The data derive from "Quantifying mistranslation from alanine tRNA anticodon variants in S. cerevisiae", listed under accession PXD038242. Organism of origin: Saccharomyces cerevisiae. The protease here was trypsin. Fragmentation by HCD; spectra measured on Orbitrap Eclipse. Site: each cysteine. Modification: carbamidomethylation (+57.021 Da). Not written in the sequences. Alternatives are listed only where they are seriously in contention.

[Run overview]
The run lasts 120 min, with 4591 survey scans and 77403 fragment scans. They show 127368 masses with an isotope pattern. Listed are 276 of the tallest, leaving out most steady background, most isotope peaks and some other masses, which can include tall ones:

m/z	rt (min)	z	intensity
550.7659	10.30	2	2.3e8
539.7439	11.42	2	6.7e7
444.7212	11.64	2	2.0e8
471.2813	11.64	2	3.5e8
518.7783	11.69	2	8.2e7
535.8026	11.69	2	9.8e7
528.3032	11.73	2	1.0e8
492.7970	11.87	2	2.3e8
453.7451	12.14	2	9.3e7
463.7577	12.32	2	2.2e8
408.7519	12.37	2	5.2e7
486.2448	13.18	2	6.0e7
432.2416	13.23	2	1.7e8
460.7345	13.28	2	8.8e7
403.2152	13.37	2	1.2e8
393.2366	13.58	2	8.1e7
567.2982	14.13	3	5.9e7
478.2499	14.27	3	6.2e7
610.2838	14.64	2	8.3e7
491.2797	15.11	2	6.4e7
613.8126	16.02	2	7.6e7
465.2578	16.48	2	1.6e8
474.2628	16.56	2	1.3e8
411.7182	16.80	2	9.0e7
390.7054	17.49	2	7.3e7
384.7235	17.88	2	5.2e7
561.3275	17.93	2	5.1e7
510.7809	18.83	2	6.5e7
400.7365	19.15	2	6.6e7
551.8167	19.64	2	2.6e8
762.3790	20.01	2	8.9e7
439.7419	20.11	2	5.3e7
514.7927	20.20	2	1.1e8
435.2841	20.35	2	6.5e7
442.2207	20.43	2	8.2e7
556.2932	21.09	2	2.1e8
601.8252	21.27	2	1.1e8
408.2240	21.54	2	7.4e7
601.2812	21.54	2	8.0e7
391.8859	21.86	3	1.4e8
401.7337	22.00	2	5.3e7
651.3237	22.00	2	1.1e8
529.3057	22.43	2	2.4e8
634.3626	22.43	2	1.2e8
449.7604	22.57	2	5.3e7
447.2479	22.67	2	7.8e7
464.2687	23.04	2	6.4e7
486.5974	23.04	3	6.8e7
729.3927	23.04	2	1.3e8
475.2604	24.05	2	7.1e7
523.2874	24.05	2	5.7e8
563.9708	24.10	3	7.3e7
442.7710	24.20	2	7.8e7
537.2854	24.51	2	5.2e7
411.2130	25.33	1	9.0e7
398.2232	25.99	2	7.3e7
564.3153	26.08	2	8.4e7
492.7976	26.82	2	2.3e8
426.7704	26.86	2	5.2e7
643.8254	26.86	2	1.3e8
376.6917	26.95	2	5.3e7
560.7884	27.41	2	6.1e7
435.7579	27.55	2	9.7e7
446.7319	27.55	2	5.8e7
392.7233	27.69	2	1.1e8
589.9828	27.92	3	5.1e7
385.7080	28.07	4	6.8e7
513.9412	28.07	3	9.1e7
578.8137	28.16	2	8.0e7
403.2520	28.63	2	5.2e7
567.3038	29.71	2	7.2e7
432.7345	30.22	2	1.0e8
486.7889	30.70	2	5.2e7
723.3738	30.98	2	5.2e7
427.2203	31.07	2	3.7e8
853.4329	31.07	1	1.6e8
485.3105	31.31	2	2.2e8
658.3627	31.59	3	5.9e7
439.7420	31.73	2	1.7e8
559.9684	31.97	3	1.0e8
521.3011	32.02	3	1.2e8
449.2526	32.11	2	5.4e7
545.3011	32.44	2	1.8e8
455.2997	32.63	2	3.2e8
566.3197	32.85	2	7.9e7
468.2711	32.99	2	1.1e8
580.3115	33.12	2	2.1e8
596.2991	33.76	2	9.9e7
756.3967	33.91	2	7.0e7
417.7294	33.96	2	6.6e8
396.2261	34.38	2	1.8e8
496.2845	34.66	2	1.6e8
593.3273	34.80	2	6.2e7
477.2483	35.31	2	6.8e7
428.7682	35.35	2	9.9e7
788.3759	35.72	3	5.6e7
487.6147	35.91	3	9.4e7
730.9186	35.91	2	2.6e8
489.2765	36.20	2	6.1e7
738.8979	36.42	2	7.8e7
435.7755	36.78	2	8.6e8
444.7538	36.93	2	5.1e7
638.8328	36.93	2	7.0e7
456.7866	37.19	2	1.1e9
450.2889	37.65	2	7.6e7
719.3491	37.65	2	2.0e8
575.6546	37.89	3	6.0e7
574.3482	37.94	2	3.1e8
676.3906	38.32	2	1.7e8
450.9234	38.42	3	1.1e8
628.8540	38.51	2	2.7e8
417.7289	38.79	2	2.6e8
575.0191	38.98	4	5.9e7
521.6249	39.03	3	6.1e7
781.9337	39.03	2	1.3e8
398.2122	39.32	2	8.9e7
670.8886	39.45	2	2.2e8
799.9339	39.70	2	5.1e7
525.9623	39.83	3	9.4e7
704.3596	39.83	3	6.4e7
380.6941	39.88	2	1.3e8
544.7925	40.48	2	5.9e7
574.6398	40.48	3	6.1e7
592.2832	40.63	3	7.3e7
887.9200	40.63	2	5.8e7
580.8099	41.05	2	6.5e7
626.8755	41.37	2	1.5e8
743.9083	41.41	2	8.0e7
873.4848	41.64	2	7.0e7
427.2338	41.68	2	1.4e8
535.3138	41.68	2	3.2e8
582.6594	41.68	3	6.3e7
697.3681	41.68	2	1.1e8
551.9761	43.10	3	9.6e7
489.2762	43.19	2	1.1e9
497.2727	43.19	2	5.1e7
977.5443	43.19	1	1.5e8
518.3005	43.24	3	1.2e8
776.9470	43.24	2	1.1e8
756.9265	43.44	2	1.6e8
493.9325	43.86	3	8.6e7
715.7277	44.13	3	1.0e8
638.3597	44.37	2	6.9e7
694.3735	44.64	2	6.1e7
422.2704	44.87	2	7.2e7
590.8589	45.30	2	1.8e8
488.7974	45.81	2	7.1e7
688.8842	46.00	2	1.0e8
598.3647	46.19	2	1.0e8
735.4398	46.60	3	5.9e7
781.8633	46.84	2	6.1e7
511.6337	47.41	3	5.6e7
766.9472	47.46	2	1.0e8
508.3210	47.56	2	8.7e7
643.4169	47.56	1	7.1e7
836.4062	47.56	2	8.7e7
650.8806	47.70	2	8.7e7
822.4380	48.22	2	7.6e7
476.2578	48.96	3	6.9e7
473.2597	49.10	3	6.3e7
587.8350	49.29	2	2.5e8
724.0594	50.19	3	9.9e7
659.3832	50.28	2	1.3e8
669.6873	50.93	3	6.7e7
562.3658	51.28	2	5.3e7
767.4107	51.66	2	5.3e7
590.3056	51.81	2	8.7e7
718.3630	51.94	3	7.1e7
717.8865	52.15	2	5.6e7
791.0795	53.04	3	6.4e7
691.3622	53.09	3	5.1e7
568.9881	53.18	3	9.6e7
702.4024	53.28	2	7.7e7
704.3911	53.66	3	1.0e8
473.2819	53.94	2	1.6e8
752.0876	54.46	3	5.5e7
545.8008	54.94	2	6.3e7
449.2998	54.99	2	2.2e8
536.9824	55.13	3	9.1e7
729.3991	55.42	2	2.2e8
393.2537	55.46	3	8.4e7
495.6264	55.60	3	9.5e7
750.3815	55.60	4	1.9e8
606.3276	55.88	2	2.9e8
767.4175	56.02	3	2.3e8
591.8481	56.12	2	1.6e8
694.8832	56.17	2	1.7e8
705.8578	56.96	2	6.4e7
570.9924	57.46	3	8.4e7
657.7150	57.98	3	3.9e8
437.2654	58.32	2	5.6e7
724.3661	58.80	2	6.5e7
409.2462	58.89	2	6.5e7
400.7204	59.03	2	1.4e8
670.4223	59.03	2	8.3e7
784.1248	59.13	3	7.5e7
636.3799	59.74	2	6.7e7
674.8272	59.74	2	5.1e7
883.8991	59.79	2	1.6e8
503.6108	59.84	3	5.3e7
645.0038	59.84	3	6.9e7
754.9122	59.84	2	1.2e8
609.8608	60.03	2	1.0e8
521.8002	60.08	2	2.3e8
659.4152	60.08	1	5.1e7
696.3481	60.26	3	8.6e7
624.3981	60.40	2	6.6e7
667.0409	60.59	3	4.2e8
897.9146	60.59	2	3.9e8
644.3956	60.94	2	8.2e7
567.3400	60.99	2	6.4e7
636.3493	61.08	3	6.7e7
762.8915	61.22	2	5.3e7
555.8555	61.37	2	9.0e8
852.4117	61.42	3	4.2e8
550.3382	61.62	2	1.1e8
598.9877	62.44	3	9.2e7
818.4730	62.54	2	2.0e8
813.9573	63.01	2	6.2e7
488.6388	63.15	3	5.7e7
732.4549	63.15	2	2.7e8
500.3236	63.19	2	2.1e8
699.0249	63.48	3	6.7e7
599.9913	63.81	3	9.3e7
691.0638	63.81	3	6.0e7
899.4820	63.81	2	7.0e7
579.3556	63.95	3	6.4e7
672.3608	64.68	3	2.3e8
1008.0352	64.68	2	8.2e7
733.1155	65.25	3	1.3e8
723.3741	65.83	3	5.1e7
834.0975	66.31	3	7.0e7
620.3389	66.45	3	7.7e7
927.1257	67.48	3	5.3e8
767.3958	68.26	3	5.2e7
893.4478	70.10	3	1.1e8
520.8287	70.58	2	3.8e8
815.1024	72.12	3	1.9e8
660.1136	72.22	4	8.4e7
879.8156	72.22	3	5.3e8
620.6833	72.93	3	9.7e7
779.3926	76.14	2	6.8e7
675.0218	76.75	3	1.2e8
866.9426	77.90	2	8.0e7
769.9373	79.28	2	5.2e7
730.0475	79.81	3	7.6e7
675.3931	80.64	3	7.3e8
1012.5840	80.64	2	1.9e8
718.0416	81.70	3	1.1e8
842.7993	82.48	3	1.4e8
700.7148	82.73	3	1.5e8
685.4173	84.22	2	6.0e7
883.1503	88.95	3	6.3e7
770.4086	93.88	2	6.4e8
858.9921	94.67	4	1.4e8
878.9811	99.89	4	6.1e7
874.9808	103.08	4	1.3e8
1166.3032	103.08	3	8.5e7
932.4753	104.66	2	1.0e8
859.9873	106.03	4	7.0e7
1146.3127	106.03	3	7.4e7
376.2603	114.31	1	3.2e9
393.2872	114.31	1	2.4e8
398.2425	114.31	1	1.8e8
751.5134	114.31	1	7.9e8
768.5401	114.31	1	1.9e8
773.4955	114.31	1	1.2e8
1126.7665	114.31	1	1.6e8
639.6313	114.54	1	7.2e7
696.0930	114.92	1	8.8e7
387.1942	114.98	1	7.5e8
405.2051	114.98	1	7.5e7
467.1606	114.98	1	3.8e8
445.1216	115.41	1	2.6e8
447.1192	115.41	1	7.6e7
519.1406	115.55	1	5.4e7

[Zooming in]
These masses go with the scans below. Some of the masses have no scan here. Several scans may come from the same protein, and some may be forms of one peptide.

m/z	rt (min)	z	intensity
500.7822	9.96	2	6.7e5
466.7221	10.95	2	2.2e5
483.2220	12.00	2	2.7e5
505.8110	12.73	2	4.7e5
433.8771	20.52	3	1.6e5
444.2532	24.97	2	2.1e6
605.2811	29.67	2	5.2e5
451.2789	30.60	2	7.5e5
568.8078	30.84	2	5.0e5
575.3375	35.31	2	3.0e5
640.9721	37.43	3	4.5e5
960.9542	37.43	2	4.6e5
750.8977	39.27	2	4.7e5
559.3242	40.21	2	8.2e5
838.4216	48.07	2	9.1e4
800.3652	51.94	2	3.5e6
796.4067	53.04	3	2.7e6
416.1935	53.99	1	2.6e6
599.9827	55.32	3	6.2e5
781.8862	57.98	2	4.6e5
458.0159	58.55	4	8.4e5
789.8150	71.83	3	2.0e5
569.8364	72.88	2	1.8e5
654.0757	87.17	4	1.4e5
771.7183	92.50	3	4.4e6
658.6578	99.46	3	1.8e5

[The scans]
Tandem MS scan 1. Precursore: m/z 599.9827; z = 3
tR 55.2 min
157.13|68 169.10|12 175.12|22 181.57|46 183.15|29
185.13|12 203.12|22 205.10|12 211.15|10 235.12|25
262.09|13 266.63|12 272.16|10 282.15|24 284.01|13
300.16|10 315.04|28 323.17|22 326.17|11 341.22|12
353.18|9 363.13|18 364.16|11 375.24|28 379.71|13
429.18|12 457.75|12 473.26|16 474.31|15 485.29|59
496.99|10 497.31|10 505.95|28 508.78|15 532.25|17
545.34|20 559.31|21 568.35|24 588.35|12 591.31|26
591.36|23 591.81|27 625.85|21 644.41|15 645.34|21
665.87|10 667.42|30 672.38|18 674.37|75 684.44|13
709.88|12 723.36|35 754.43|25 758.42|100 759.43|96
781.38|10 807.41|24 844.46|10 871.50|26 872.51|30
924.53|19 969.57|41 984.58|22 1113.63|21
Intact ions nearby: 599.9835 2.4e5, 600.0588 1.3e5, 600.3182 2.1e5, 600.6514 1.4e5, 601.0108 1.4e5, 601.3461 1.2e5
Assignments: no ion series assigned
Proposed sequence: none found

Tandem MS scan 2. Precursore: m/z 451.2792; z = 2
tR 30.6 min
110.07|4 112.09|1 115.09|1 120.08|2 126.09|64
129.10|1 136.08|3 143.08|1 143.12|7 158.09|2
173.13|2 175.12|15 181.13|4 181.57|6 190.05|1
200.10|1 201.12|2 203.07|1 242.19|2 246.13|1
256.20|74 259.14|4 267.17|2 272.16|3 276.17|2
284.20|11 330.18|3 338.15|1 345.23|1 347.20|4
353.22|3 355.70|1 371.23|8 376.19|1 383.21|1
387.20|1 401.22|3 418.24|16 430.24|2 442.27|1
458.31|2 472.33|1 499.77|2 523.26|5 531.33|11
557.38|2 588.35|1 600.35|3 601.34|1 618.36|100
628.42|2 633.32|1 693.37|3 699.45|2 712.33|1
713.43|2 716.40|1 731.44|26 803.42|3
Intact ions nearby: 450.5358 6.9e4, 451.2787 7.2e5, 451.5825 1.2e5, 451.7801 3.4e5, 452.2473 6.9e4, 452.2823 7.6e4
Assignments: 112.09 is immonium R-NH3, 115.09 is int(AA-CO), 126.09 is immonium K(ac)-NH3, 143.08 is int(AA), 143.12 is a1, 158.09 is y1-NH3, 173.13 is int(LS-CO), 175.12 is y1, 201.12 is int(LS), 256.20 is a2, 259.14 is y2-NH3, 267.17 is b2-NH3, 272.16 is int(SIA), 276.17 is y2, 284.20 is b2, 330.18 is y3-NH3, 347.20 is y3, 353.22 is b3-H2O, 371.23 is b3, 401.22 is y4-NH3, 418.24 is y4, 442.27 is parent-H2O 2+, 531.33 is y5, 600.35 is y6-H2O, 618.36 is y6, 713.43 is y7-H2O, 731.44 is y7
Proposed sequence: K(+42.01)LSIAATR 95%
Source protein: Exocyst complex component SEC3 (SEC3, P33332)

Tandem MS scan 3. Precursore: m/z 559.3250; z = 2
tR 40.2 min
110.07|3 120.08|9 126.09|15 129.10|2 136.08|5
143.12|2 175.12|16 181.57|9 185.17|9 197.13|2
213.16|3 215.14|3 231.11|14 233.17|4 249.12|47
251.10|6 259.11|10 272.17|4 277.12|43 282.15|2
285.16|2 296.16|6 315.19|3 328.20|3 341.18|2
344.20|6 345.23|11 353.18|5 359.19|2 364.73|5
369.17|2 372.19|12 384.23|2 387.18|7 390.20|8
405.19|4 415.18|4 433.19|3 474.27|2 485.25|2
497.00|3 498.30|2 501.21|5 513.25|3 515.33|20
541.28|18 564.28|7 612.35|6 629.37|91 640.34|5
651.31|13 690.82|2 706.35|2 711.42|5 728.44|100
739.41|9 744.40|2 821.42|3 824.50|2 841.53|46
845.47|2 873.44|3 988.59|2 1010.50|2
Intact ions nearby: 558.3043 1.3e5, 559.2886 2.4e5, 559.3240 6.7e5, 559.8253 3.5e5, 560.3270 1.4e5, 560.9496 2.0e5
Assignments: 120.08 is immonium F, 126.09 is immonium K(ac)-NH3, 143.12 is immonium K(ac), 175.12 is y1, 185.17 is int(IV-CO), 213.16 is int(IV), 249.12 is a2, 259.11 is b2-H2O, 277.12 is b2, 285.16 is int(NK(+42.01)), 315.19 is y4 2+, 328.20 is y2-NH3, 345.23 is y2, 364.73 is y5 2+, 372.19 is b3-H2O, 384.23 is int(VNK(+42.01)), 390.20 is b3, 474.27 is int(FIVN), 498.30 is y3-NH3, 515.33 is y3, 612.35 is y4-NH3, 629.37 is y4, 711.42 is y5-NH3, 728.44 is y5, 824.50 is y6-NH3, 841.53 is y6, 988.59 is y7
Proposed sequence: EFIVNK(+42.01)K(+42.01)R 90%
Source protein: Vacuolar amino acid transporter 4 (AVT4, P50944)

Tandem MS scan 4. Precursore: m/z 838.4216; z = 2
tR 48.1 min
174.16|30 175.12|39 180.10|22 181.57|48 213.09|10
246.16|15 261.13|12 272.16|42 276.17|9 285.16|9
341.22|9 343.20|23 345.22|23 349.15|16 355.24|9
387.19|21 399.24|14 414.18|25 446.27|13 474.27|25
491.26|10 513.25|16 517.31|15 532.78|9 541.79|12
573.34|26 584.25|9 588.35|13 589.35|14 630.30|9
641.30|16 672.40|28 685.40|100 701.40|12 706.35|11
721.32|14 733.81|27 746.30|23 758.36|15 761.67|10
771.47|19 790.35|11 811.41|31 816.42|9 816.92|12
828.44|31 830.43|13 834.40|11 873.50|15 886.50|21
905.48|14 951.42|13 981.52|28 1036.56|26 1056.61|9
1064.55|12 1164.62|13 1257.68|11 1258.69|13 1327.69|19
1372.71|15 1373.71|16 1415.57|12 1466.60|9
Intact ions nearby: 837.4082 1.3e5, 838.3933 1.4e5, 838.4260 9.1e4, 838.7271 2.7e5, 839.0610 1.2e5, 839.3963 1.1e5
Assignments: 175.12 is y1, 349.15 is b3, 589.35 is y4, 873.50 is y6, 1036.56 is y7, 1164.62 is y8, 1327.69 is y9
Proposed sequence: YGQYQYNK(+42.01)MK(+42.01)LR 40%; alternatively anything else 60%
Source protein: Dehydrodolichyl diphosphate synthase complex subunit NUS1 (NUS1, Q12063), if the peptide is right

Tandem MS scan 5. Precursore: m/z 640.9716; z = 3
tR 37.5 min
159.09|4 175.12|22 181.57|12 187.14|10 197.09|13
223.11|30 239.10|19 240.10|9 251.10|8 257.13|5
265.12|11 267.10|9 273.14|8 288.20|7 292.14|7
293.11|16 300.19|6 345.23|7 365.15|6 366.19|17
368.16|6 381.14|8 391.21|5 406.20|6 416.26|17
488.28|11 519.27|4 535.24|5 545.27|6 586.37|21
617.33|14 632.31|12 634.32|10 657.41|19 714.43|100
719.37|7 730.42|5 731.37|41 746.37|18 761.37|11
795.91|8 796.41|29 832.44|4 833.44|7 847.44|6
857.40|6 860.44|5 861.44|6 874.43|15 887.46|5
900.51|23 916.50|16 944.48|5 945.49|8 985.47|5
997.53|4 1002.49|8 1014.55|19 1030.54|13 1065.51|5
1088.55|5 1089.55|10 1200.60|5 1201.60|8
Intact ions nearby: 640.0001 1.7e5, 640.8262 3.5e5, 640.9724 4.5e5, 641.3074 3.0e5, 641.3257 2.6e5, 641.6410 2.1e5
Assignments: 175.12 is y1, 265.12 is a2, 288.20 is y2, 293.11 is b2, 406.20 is b3, 488.28 is y4, 535.24 is b4, 617.33 is y5, 746.37 is y6, 857.40 is y7-NH3, 874.43 is y7, 985.47 is y8-NH3, 1002.49 is y8
Proposed sequence: YELEQQQQQEEAELR 99%
Source protein: Exocyst complex component SEC3 (SEC3, P33332)

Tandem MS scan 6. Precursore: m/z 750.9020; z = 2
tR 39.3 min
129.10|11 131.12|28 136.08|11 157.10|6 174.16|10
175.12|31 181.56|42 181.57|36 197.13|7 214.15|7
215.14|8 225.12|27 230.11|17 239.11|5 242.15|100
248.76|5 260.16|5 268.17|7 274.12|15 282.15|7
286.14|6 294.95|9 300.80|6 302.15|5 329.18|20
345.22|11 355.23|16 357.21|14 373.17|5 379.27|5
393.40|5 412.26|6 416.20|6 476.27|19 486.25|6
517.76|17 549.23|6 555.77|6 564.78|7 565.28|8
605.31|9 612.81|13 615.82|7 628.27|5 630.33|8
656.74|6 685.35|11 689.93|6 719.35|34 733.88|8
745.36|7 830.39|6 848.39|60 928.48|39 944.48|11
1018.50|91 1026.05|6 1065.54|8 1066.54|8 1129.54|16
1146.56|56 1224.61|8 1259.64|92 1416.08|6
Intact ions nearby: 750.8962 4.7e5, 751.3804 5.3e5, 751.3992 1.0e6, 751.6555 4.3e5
Assignments: 175.12 is y1, 214.15 is a2, 225.12 is b2-NH3, 242.15 is b2, 302.15 is int(MK(+42.01)), 345.22 is y2, 355.23 is b3, 412.26 is int(LQK(+42.01)), 476.27 is y3, 564.78 is y8-H2O 2+, 565.28 is y8-H2O 2+ isotope, 605.31 is y4, 630.33 is y9 2+, 685.35 is y10-H2O 2+, 719.35 is y5, 830.39 is y6-H2O, 848.39 is y6, 1018.50 is y7, 1129.54 is y8-NH3, 1146.56 is y8, 1259.64 is y9
Proposed sequence: LQLQK(+42.01)ENEMK(+42.01)R 90%
Source protein: Exocyst complex component SEC3 (SEC3, P33332)

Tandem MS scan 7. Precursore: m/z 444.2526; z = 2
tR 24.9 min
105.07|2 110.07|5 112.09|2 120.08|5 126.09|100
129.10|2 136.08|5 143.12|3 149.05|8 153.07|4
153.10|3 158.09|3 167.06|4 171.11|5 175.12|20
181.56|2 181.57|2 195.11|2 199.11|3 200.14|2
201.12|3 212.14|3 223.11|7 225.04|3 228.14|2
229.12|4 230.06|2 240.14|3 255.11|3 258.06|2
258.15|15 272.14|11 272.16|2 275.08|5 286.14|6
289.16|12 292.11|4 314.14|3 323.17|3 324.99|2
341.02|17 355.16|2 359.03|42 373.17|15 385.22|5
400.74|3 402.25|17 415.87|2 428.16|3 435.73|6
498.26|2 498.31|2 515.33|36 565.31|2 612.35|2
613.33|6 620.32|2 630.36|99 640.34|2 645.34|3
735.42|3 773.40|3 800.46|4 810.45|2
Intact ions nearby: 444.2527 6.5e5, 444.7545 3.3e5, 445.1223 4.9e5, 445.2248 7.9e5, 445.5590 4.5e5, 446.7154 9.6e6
Assignments: 112.09 is immonium R-NH3, 126.09 is immonium K(ac)-NH3, 143.12 is immonium K(ac), 158.09 is y1-NH3, 175.12 is y1, 200.14 is int(IN-CO), 201.12 is int(DL-CO), 228.14 is int(IN), 229.12 is int(DL), 240.14 is b2-H2O, 258.15 is b2, 272.14 is y2-NH3, 286.14 is int(K(+42.01)D), 289.16 is y2, 355.16 is b3-H2O, 373.17 is b3, 385.22 is y3-NH3, 400.74 is y6 2+, 402.25 is y3, 498.31 is y4-NH3, 515.33 is y4, 612.35 is y5-H2O, 613.33 is y5-NH3, 630.36 is y5, 800.46 is y6
Proposed sequence: SK(+42.01)DLINR 99%
Source protein: HSP70 co-chaperone SNL1 (SNL1, P40548)

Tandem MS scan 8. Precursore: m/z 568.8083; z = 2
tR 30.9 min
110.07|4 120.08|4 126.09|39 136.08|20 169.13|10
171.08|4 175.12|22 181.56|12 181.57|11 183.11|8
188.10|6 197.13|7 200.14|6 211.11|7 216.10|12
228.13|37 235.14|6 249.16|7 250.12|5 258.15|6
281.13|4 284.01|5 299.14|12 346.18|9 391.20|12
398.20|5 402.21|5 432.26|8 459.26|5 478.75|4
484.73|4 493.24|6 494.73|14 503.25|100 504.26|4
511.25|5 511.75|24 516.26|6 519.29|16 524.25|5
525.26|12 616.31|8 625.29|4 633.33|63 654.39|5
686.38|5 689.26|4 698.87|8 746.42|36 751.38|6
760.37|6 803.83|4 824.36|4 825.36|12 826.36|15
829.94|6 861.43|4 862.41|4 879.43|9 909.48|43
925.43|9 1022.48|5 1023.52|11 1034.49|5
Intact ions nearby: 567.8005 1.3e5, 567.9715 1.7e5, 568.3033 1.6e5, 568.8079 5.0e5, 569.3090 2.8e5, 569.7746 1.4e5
Assignments: 126.09 is immonium K(ac)-NH3, 136.08 is immonium Y, 175.12 is y1, 200.14 is a2, 211.11 is b2-NH3, 228.13 is b2, 391.20 is b3, 432.26 is y3, 519.29 is y4, 616.31 is y5-NH3, 633.33 is y5, 746.42 is y6, 909.48 is y7, 1023.52 is y8
Proposed sequence: LNYLNSSK(+42.01)R 99%
Source protein: Vacuolar amino acid transporter 4 (AVT4, P50944)

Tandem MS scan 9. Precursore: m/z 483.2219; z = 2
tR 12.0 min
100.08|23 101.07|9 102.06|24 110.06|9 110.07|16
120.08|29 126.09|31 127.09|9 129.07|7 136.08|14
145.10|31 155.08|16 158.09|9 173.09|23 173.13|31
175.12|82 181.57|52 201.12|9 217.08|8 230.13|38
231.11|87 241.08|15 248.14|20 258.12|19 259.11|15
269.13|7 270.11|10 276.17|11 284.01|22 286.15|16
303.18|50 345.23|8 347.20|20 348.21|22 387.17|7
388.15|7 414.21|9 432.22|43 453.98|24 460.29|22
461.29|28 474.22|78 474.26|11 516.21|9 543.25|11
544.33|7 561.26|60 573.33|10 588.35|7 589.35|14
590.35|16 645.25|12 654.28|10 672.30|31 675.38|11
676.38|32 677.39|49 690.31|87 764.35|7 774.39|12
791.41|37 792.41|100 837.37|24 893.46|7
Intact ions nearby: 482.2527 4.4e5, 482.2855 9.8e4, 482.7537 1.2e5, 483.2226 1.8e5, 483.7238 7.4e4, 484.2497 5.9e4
Assignments: 101.07 is a1, 102.06 is immonium E, 120.08 is immonium F, 158.09 is y1-NH3, 175.12 is y1, 248.14 is a2, 258.12 is b2-H2O, 259.11 is b2-NH3, 286.15 is y2-NH3, 303.18 is y2, 387.17 is b3-H2O, 388.15 is b3-NH3, 414.21 is y3-H2O, 432.22 is y3, 474.22 is parent-H2O 2+, 516.21 is b4-H2O, 543.25 is y4-H2O, 561.26 is y4, 645.25 is b5-H2O, 672.30 is y5-H2O, 690.31 is y5, 837.37 is y6
Proposed sequence: QFEEEQR 99%
Source protein: Exocyst complex component SEC3 (SEC3, P33332)
Likely also present: ATDSQLATR [z=2] - 173.09 is b2, 276.17 is y2, 347.20 is y3, 460.29 is y4, 588.35 is y5, 675.38 is y6

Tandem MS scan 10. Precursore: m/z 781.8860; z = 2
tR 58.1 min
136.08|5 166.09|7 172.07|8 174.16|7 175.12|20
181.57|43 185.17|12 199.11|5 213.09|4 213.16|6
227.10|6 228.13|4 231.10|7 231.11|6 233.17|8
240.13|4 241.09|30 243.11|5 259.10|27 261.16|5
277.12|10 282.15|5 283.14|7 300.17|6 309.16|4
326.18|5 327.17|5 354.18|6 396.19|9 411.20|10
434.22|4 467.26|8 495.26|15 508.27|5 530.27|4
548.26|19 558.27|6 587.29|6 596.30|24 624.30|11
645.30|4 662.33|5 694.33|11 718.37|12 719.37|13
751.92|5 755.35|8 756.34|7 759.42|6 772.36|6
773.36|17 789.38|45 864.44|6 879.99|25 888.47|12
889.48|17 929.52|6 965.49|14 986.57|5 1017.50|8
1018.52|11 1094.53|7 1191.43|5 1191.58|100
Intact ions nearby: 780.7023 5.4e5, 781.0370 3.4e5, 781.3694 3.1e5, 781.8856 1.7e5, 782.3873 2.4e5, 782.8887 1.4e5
Assignments: 172.07 is b2, 175.12 is y1, 231.11 is a3, 241.09 is b3-H2O, 259.10 is b3, 354.18 is b4-H2O, 508.27 is y3, 587.29 is y9-H2O 2+, 596.30 is y9 2+, 694.33 is y5, 864.44 is y6, 965.49 is y7, 1094.53 is y8, 1191.58 is y9
Proposed sequence: GNSLPETK(+42.01)GEFWR 99%
Source protein: Vacuolar amino acid transporter 4 (AVT4, P50944)

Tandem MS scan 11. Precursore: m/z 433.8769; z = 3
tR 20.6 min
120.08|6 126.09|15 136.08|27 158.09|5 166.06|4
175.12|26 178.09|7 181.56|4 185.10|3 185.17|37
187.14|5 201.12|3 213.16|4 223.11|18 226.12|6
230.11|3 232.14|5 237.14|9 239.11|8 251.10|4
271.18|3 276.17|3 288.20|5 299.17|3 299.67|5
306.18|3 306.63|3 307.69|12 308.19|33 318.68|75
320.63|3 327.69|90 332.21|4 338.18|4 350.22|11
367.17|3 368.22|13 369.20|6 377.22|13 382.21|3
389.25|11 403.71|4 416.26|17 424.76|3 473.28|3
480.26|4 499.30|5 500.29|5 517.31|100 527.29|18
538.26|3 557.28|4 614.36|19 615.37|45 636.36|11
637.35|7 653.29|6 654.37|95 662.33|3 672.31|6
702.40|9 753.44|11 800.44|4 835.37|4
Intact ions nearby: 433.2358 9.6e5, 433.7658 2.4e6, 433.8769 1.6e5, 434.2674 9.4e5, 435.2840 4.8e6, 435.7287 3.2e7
Assignments: 158.09 is a2, 175.12 is y1, 271.18 is y2-NH3, 288.20 is y2, 662.33 is y5
Proposed sequence: GQDISHDQMIR 30%; alternatively anything else 70%
Source protein: Exocyst complex component SEC3 (SEC3, P33332), if the peptide is right

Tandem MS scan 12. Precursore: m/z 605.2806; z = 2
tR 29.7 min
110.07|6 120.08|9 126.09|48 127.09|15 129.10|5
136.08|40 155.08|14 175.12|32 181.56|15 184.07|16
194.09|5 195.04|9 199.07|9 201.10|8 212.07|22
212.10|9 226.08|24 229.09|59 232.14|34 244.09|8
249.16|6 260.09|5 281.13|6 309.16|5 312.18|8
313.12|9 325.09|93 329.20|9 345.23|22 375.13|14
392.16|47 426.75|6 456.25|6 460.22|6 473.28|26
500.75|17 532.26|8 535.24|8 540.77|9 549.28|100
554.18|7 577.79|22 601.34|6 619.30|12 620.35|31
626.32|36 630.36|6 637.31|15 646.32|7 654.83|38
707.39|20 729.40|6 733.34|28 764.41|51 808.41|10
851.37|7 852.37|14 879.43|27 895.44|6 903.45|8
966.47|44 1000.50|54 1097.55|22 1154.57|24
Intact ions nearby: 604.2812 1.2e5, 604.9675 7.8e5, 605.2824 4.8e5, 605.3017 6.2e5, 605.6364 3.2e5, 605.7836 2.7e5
Assignments: 120.08 is immonium F, 175.12 is y1, 226.08 is b2-H2O, 232.14 is y2, 244.09 is b2, 260.09 is int(SDG), 313.12 is b3-H2O, 345.23 is y3, 456.25 is y4-NH3, 473.28 is y4, 620.35 is y5, 707.39 is y6, 764.41 is y7, 879.43 is y8, 966.47 is y9
Proposed sequence: ENSDGSFQIGR 99%
Source protein: Exocyst complex component SEC3 (SEC3, P33332)

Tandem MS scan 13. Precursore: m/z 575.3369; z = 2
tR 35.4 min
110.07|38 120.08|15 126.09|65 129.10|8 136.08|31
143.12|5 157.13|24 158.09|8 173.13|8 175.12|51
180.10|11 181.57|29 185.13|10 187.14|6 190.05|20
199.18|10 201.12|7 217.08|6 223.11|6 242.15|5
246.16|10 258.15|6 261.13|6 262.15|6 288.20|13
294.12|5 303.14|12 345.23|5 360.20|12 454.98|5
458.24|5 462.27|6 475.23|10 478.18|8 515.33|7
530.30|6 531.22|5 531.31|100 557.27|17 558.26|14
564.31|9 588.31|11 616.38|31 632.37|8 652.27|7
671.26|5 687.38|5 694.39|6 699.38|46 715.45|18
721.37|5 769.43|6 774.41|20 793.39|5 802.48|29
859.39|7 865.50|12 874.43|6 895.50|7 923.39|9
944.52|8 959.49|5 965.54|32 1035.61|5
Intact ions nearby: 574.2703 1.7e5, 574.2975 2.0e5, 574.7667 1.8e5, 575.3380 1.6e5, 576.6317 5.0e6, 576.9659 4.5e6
Assignments: 126.09 is immonium K(ac)-NH3, 136.08 is immonium Y, 143.12 is immonium K(ac), 157.13 is a2, 158.09 is y1-NH3, 175.12 is y1, 185.13 is b2, 345.23 is y2, 515.33 is y3, 531.31 is y8-NH3 2+, 616.38 is y4, 715.45 is y5, 802.48 is y6, 965.54 is y7
Proposed sequence: AIYSVTK(+42.01)K(+42.01)R 90%
Source protein: Respiration factor 2 (RSF2, P46974)

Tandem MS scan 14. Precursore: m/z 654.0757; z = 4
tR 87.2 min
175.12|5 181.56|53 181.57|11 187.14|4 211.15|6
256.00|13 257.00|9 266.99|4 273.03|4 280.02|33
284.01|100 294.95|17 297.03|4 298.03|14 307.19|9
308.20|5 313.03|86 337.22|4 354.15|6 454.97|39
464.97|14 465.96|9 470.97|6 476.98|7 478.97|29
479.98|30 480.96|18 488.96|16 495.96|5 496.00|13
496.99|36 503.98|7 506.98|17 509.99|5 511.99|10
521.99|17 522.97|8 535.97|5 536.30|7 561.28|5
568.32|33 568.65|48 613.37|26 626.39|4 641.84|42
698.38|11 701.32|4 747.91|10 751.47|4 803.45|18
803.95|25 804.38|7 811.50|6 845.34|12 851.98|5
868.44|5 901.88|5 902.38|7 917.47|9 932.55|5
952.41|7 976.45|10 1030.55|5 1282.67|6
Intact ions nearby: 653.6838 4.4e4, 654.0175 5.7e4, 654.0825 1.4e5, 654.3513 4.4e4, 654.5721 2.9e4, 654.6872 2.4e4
Assignments: no ion series assigned
Proposed sequence: unknown

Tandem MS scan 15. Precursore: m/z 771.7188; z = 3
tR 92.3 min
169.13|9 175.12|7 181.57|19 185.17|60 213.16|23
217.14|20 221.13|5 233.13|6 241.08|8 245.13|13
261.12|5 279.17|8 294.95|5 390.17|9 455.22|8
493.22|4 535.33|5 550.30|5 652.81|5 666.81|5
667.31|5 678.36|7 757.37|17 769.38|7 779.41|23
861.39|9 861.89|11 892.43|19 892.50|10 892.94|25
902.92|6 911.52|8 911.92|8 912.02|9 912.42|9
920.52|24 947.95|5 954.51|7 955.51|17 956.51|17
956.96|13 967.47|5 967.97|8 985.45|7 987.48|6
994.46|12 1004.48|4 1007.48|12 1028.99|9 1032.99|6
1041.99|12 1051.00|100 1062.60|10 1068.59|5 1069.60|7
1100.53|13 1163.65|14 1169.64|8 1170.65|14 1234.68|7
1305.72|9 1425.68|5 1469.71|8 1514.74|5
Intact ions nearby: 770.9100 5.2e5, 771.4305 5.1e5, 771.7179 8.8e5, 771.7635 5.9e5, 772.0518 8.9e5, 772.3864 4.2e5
Assignments: no ion series assigned
Proposed sequence: no peptide assigned

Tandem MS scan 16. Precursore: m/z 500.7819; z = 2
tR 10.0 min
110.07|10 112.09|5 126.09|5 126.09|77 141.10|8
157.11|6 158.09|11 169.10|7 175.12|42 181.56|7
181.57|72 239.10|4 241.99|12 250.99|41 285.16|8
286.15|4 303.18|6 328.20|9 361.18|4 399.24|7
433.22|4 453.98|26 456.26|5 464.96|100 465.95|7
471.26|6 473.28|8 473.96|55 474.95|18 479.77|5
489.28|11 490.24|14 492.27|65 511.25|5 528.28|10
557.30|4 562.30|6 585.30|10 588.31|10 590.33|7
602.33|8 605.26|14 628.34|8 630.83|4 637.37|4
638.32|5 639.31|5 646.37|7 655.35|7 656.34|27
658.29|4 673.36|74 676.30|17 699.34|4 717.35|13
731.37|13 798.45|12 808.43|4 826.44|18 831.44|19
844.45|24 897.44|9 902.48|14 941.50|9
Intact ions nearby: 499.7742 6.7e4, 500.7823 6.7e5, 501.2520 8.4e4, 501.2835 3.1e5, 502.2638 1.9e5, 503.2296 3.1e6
Assignments: 112.09 is immonium R-NH3, 126.09 is immonium K(ac)-NH3, 157.11 is y1-H2O, 158.09 is y1-NH3, 175.12 is y1, 328.20 is y2-NH3, 399.24 is b3, 456.26 is y3-NH3, 473.28 is y3, 492.27 is parent-NH3 2+, 511.25 is b4-NH3, 528.28 is b4, 585.30 is y4-NH3, 602.33 is y4, 628.34 is a5, 638.32 is b5-H2O, 639.31 is b5-NH3, 656.34 is b5, 731.37 is y5, 798.45 is a6, 808.43 is b6-H2O, 826.44 is b6, 844.45 is y6
Proposed sequence: RLEEQK(+42.01)R 99%
Source protein: Exocyst complex component SEC3 (SEC3, P33332)

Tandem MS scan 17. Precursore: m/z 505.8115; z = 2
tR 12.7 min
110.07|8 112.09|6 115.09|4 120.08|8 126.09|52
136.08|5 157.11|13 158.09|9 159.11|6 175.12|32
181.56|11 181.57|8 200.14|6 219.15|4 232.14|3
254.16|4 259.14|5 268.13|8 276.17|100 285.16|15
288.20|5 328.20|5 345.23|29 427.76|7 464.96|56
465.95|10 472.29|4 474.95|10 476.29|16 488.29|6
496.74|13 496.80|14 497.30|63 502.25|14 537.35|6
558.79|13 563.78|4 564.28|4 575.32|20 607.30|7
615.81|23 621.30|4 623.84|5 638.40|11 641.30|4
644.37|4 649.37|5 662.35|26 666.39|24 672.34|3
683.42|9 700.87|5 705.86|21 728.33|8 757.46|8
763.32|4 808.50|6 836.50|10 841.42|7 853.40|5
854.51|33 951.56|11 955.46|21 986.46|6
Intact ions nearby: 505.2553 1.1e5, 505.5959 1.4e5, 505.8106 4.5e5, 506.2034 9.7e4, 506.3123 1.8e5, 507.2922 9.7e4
Assignments: 112.09 is immonium R-NH3, 126.09 is immonium K(ac)-NH3, 157.11 is y1-H2O, 158.09 is y1-NH3, 175.12 is y1, 254.16 is b2, 328.20 is y2-NH3, 345.23 is y2, 427.76 is y6 2+, 496.80 is parent-H2O 2+, 497.30 is parent-NH3 2+, 537.35 is b4, 638.40 is a5, 644.37 is y4, 649.37 is b5-NH3, 666.39 is b5, 757.46 is y5, 808.50 is a6, 836.50 is b6, 854.51 is y6
Proposed sequence: RPLK(+42.01)EK(+42.01)R 90%
Source protein: HSP70 co-chaperone SNL1 (SNL1, P40548)

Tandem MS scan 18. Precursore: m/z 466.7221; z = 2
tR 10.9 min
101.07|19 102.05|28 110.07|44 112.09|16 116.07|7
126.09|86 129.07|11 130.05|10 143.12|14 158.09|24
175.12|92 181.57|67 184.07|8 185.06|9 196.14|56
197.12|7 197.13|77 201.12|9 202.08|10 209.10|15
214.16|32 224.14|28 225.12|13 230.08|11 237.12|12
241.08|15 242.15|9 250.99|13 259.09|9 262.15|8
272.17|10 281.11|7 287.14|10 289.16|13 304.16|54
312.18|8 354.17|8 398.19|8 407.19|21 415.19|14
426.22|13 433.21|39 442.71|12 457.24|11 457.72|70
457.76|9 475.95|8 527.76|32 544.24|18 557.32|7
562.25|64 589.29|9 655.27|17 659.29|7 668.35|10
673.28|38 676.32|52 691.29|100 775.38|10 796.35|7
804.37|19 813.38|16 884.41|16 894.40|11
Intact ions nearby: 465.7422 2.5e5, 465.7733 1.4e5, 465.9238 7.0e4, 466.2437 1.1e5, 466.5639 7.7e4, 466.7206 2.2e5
Assignments: 101.07 is a1, 102.05 is immonium E, 112.09 is immonium R-NH3, 158.09 is y1-NH3, 175.12 is y1, 214.16 is a2, 224.14 is b2-H2O, 225.12 is b2-NH3, 241.08 is int(EE-H2O), 242.15 is b2, 259.09 is int(EE), 287.14 is y2-NH3, 304.16 is y2, 354.17 is b3-NH3, 415.19 is y3-H2O, 433.21 is y3, 457.72 is parent-H2O 2+, 544.24 is y4-H2O, 562.25 is y4, 673.28 is y5-H2O, 691.29 is y5, 804.37 is y6
Proposed sequence: QLEEEER 85%; alternatively QIEEEER 10%
The I/L forms fit the peaks equally well.
Source protein: Exocyst complex component SEC3 (SEC3, P33332) (or a close relative)

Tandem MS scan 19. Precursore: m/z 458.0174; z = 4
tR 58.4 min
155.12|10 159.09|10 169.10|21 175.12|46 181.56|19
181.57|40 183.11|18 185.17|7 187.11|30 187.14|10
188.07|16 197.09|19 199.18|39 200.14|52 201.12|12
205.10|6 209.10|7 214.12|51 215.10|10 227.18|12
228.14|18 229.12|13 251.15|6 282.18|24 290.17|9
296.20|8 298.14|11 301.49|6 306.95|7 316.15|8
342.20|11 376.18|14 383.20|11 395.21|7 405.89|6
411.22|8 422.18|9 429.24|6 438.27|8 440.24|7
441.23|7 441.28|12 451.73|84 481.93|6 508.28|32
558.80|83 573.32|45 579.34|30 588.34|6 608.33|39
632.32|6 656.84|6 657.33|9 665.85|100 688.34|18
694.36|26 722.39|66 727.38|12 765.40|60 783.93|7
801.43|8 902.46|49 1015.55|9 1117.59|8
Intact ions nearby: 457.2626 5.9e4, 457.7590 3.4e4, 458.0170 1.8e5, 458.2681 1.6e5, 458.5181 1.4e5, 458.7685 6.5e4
Assignments: no ion series assigned
Proposed sequence: unknown

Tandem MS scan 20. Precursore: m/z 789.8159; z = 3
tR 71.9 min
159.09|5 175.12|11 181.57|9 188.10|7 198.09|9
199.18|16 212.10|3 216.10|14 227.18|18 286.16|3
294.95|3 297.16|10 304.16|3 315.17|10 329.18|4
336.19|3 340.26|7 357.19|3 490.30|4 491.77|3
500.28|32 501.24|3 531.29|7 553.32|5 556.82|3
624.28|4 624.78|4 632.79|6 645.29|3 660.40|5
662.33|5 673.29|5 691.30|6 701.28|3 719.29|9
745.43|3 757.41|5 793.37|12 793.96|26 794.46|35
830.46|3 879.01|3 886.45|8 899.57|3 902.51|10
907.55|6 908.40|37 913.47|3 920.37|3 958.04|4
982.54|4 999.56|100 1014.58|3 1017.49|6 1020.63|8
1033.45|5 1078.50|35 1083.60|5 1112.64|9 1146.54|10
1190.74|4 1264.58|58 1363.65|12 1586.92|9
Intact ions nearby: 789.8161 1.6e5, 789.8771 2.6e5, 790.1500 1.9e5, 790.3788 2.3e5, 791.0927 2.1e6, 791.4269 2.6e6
Assignments: 175.12 is y1, 199.18 is a2, 227.18 is b2, 329.18 is int(SAK(+42.01)), 340.26 is b3, 553.32 is y4, 745.43 is y12 2+, 793.96 is y13 2+, 794.46 is y6, 879.01 is y14 2+, 907.55 is y7, 958.04 is y16 2+, 1014.58 is y17 2+, 1020.63 is y8, 1190.74 is y9, 1586.92 is y13
Proposed sequence: LLILSAK(+42.01)PNNAK(+42.01)LIQIHK(+42.01)AR 90%
Source protein: Exocyst complex component SEC3 (SEC3, P33332)

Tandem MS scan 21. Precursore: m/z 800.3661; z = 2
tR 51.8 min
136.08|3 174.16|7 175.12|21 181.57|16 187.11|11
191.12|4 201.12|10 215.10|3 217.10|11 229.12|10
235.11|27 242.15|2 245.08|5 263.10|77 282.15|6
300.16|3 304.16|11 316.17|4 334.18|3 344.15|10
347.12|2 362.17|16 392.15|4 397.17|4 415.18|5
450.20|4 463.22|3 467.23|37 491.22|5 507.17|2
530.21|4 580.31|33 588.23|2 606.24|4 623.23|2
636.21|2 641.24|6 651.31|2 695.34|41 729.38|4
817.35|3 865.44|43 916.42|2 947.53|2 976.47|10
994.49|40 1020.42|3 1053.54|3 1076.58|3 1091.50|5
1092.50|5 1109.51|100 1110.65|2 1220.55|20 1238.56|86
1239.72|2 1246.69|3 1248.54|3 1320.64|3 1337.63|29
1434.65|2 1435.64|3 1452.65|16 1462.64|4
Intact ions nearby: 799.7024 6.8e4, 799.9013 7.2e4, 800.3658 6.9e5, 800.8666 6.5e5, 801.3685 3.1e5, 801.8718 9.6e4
Assignments: 136.08 is immonium Y, 175.12 is y1, 187.11 is int(DV-CO), 201.12 is int(VE-CO), 215.10 is int(DV), 229.12 is int(VE), 235.11 is a2, 245.08 is int(ED), 263.10 is b2, 282.15 is int(EK(+42.01)-H2O), 300.16 is int(EK(+42.01)), 304.16 is y2, 334.18 is a3, 344.15 is int(DVE), 362.17 is b3, 397.17 is int(DEK(+42.01)-H2O), 415.18 is int(DEK(+42.01)), 450.20 is y3-NH3, 463.22 is a4, 467.23 is y3, 491.22 is b4, 530.21 is int(DEK(+42.01)D), 580.31 is y4, 588.23 is b5-H2O, 606.24 is b5, 695.34 is y5, 865.44 is y6, 976.47 is y7-H2O, 994.49 is y7, 1020.42 is b8, 1091.50 is y8-H2O, 1092.50 is y8-NH3, 1109.51 is y8, 1220.55 is y9-H2O, 1238.56 is y9, 1337.63 is y10, 1434.65 is y11-H2O, 1435.64 is y11-H2O isotope, 1452.65 is y11
Proposed sequence: FDVEDEK(+42.01)DIYER 99%
Source protein: HSP70 co-chaperone SNL1 (SNL1, P40548)

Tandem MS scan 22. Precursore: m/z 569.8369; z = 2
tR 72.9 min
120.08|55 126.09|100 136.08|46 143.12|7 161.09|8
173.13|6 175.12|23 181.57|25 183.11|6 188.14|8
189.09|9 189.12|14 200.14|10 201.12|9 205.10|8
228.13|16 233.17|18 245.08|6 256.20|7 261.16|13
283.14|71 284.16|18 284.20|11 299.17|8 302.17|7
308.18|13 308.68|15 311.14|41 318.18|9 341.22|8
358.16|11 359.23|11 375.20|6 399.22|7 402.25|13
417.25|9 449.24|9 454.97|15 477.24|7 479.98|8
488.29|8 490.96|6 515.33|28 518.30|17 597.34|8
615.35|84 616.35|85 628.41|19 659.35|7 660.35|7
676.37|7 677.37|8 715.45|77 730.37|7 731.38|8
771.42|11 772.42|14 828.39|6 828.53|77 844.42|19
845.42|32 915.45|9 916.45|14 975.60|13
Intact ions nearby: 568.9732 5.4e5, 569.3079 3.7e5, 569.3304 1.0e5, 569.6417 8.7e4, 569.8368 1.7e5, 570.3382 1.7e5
Assignments: 120.08 is immonium F, 126.09 is immonium K(ac)-NH3, 136.08 is immonium Y, 143.12 is immonium K(ac), 175.12 is y1, 283.14 is a2, 311.14 is b2, 341.22 is int(IK(+42.01)G), 402.25 is y3, 515.33 is y4, 628.41 is y5, 715.45 is y6, 828.53 is y7, 975.60 is y8
Proposed sequence: YFLSLIK(+42.01)GR 99%
Source protein: Pheromone-regulated membrane protein 8 (PRM8, P53174) (or a close relative)

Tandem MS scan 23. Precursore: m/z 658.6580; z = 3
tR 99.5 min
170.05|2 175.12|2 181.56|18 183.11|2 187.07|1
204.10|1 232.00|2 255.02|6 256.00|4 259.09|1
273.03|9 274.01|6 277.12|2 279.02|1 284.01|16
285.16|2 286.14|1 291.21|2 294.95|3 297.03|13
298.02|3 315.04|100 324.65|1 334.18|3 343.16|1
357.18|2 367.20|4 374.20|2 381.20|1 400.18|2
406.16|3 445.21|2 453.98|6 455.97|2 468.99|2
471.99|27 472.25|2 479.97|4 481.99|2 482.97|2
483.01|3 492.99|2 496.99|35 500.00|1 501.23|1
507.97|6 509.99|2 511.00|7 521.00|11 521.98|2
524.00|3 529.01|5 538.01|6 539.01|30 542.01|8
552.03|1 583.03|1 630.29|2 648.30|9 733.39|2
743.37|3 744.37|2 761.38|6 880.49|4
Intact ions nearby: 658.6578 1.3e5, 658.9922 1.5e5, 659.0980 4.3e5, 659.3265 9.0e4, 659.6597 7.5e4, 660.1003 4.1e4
Assignments: 187.07 is y2-NH3, 204.10 is y2, 324.65 is b5 2+, 357.18 is y3-NH3, 374.20 is y3, 381.20 is b6 2+, 472.25 is b8-H2O 2+, 630.29 is b5-H2O, 648.30 is b5, 733.39 is a6, 743.37 is b6-H2O, 761.38 is b6
Proposed sequence: FTK(+42.01)NDIISAFEEYK(+42.01)NA 40%; alternatively anything else 60%
Source protein: Exocyst complex component SEC3 (SEC3, P33332), if the peptide is right

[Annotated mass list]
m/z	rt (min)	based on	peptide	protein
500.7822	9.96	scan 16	RLEEQK(+42.01)R	SEC3
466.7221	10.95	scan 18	QLEEEER	SEC3 (or a close relative)
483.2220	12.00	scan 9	QFEEEQR	SEC3
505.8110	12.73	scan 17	RPLK(+42.01)EK(+42.01)R	SNL1
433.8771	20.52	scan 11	GQDISHDQMIR (only a guess)	SEC3, if the peptide is right
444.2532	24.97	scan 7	SK(+42.01)DLINR	SNL1
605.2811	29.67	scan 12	ENSDGSFQIGR	SEC3
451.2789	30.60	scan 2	K(+42.01)LSIAATR	SEC3
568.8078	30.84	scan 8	LNYLNSSK(+42.01)R	AVT4
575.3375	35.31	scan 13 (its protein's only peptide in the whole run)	AIYSVTK(+42.01)K(+42.01)R	RSF2 (rests on one peptide)
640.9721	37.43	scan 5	YELEQQQQQEEAELR	SEC3
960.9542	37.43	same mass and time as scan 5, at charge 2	YELEQQQQQEEAELR	SEC3
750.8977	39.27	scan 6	LQLQK(+42.01)ENEMK(+42.01)R	SEC3
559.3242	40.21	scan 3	EFIVNK(+42.01)K(+42.01)R	AVT4
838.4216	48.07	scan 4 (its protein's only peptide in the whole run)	YGQYQYNK(+42.01)MK(+42.01)LR (only a guess)	NUS1, if the peptide is right (rests on one peptide)
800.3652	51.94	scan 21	FDVEDEK(+42.01)DIYER	SNL1
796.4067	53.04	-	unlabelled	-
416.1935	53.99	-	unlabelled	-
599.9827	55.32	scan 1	unlabelled	-
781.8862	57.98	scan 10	GNSLPETK(+42.01)GEFWR	AVT4
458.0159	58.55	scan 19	unlabelled	-
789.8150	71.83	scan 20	LLILSAK(+42.01)PNNAK(+42.01)LIQIHK(+42.01)AR	SEC3
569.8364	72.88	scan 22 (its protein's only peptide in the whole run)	YFLSLIK(+42.01)GR	PRM8 (or a close relative) (rests on one peptide)
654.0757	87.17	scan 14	unlabelled	-
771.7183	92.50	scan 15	unlabelled	-
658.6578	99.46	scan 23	FTK(+42.01)NDIISAFEEYK(+42.01)NA (only a guess)	SEC3, if the peptide is right

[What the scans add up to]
- Scans 2, 5, 6, 9, 12, 16, 18 and 20: 8 peptides of Exocyst complex component SEC3 (SEC3, P33332). These scans cover residues 138-168, 329-361, 384-390, 409-415 and 1125-1132 of its 1336 residues. 1 of the peptides could also come from a close relative. Scans 11 and 23 may belong here too.
- Scans 3, 8 and 10: 3 peptides of Vacuolar amino acid transporter 4 (AVT4, P50944). These scans cover residues 91-99, 194-201 and 673-685 of its 713 residues.
- Scans 7, 17 and 21: 3 peptides of HSP70 co-chaperone SNL1 (SNL1, P40548). These scans cover residues 89-107 and 135-141 of its 159 residues.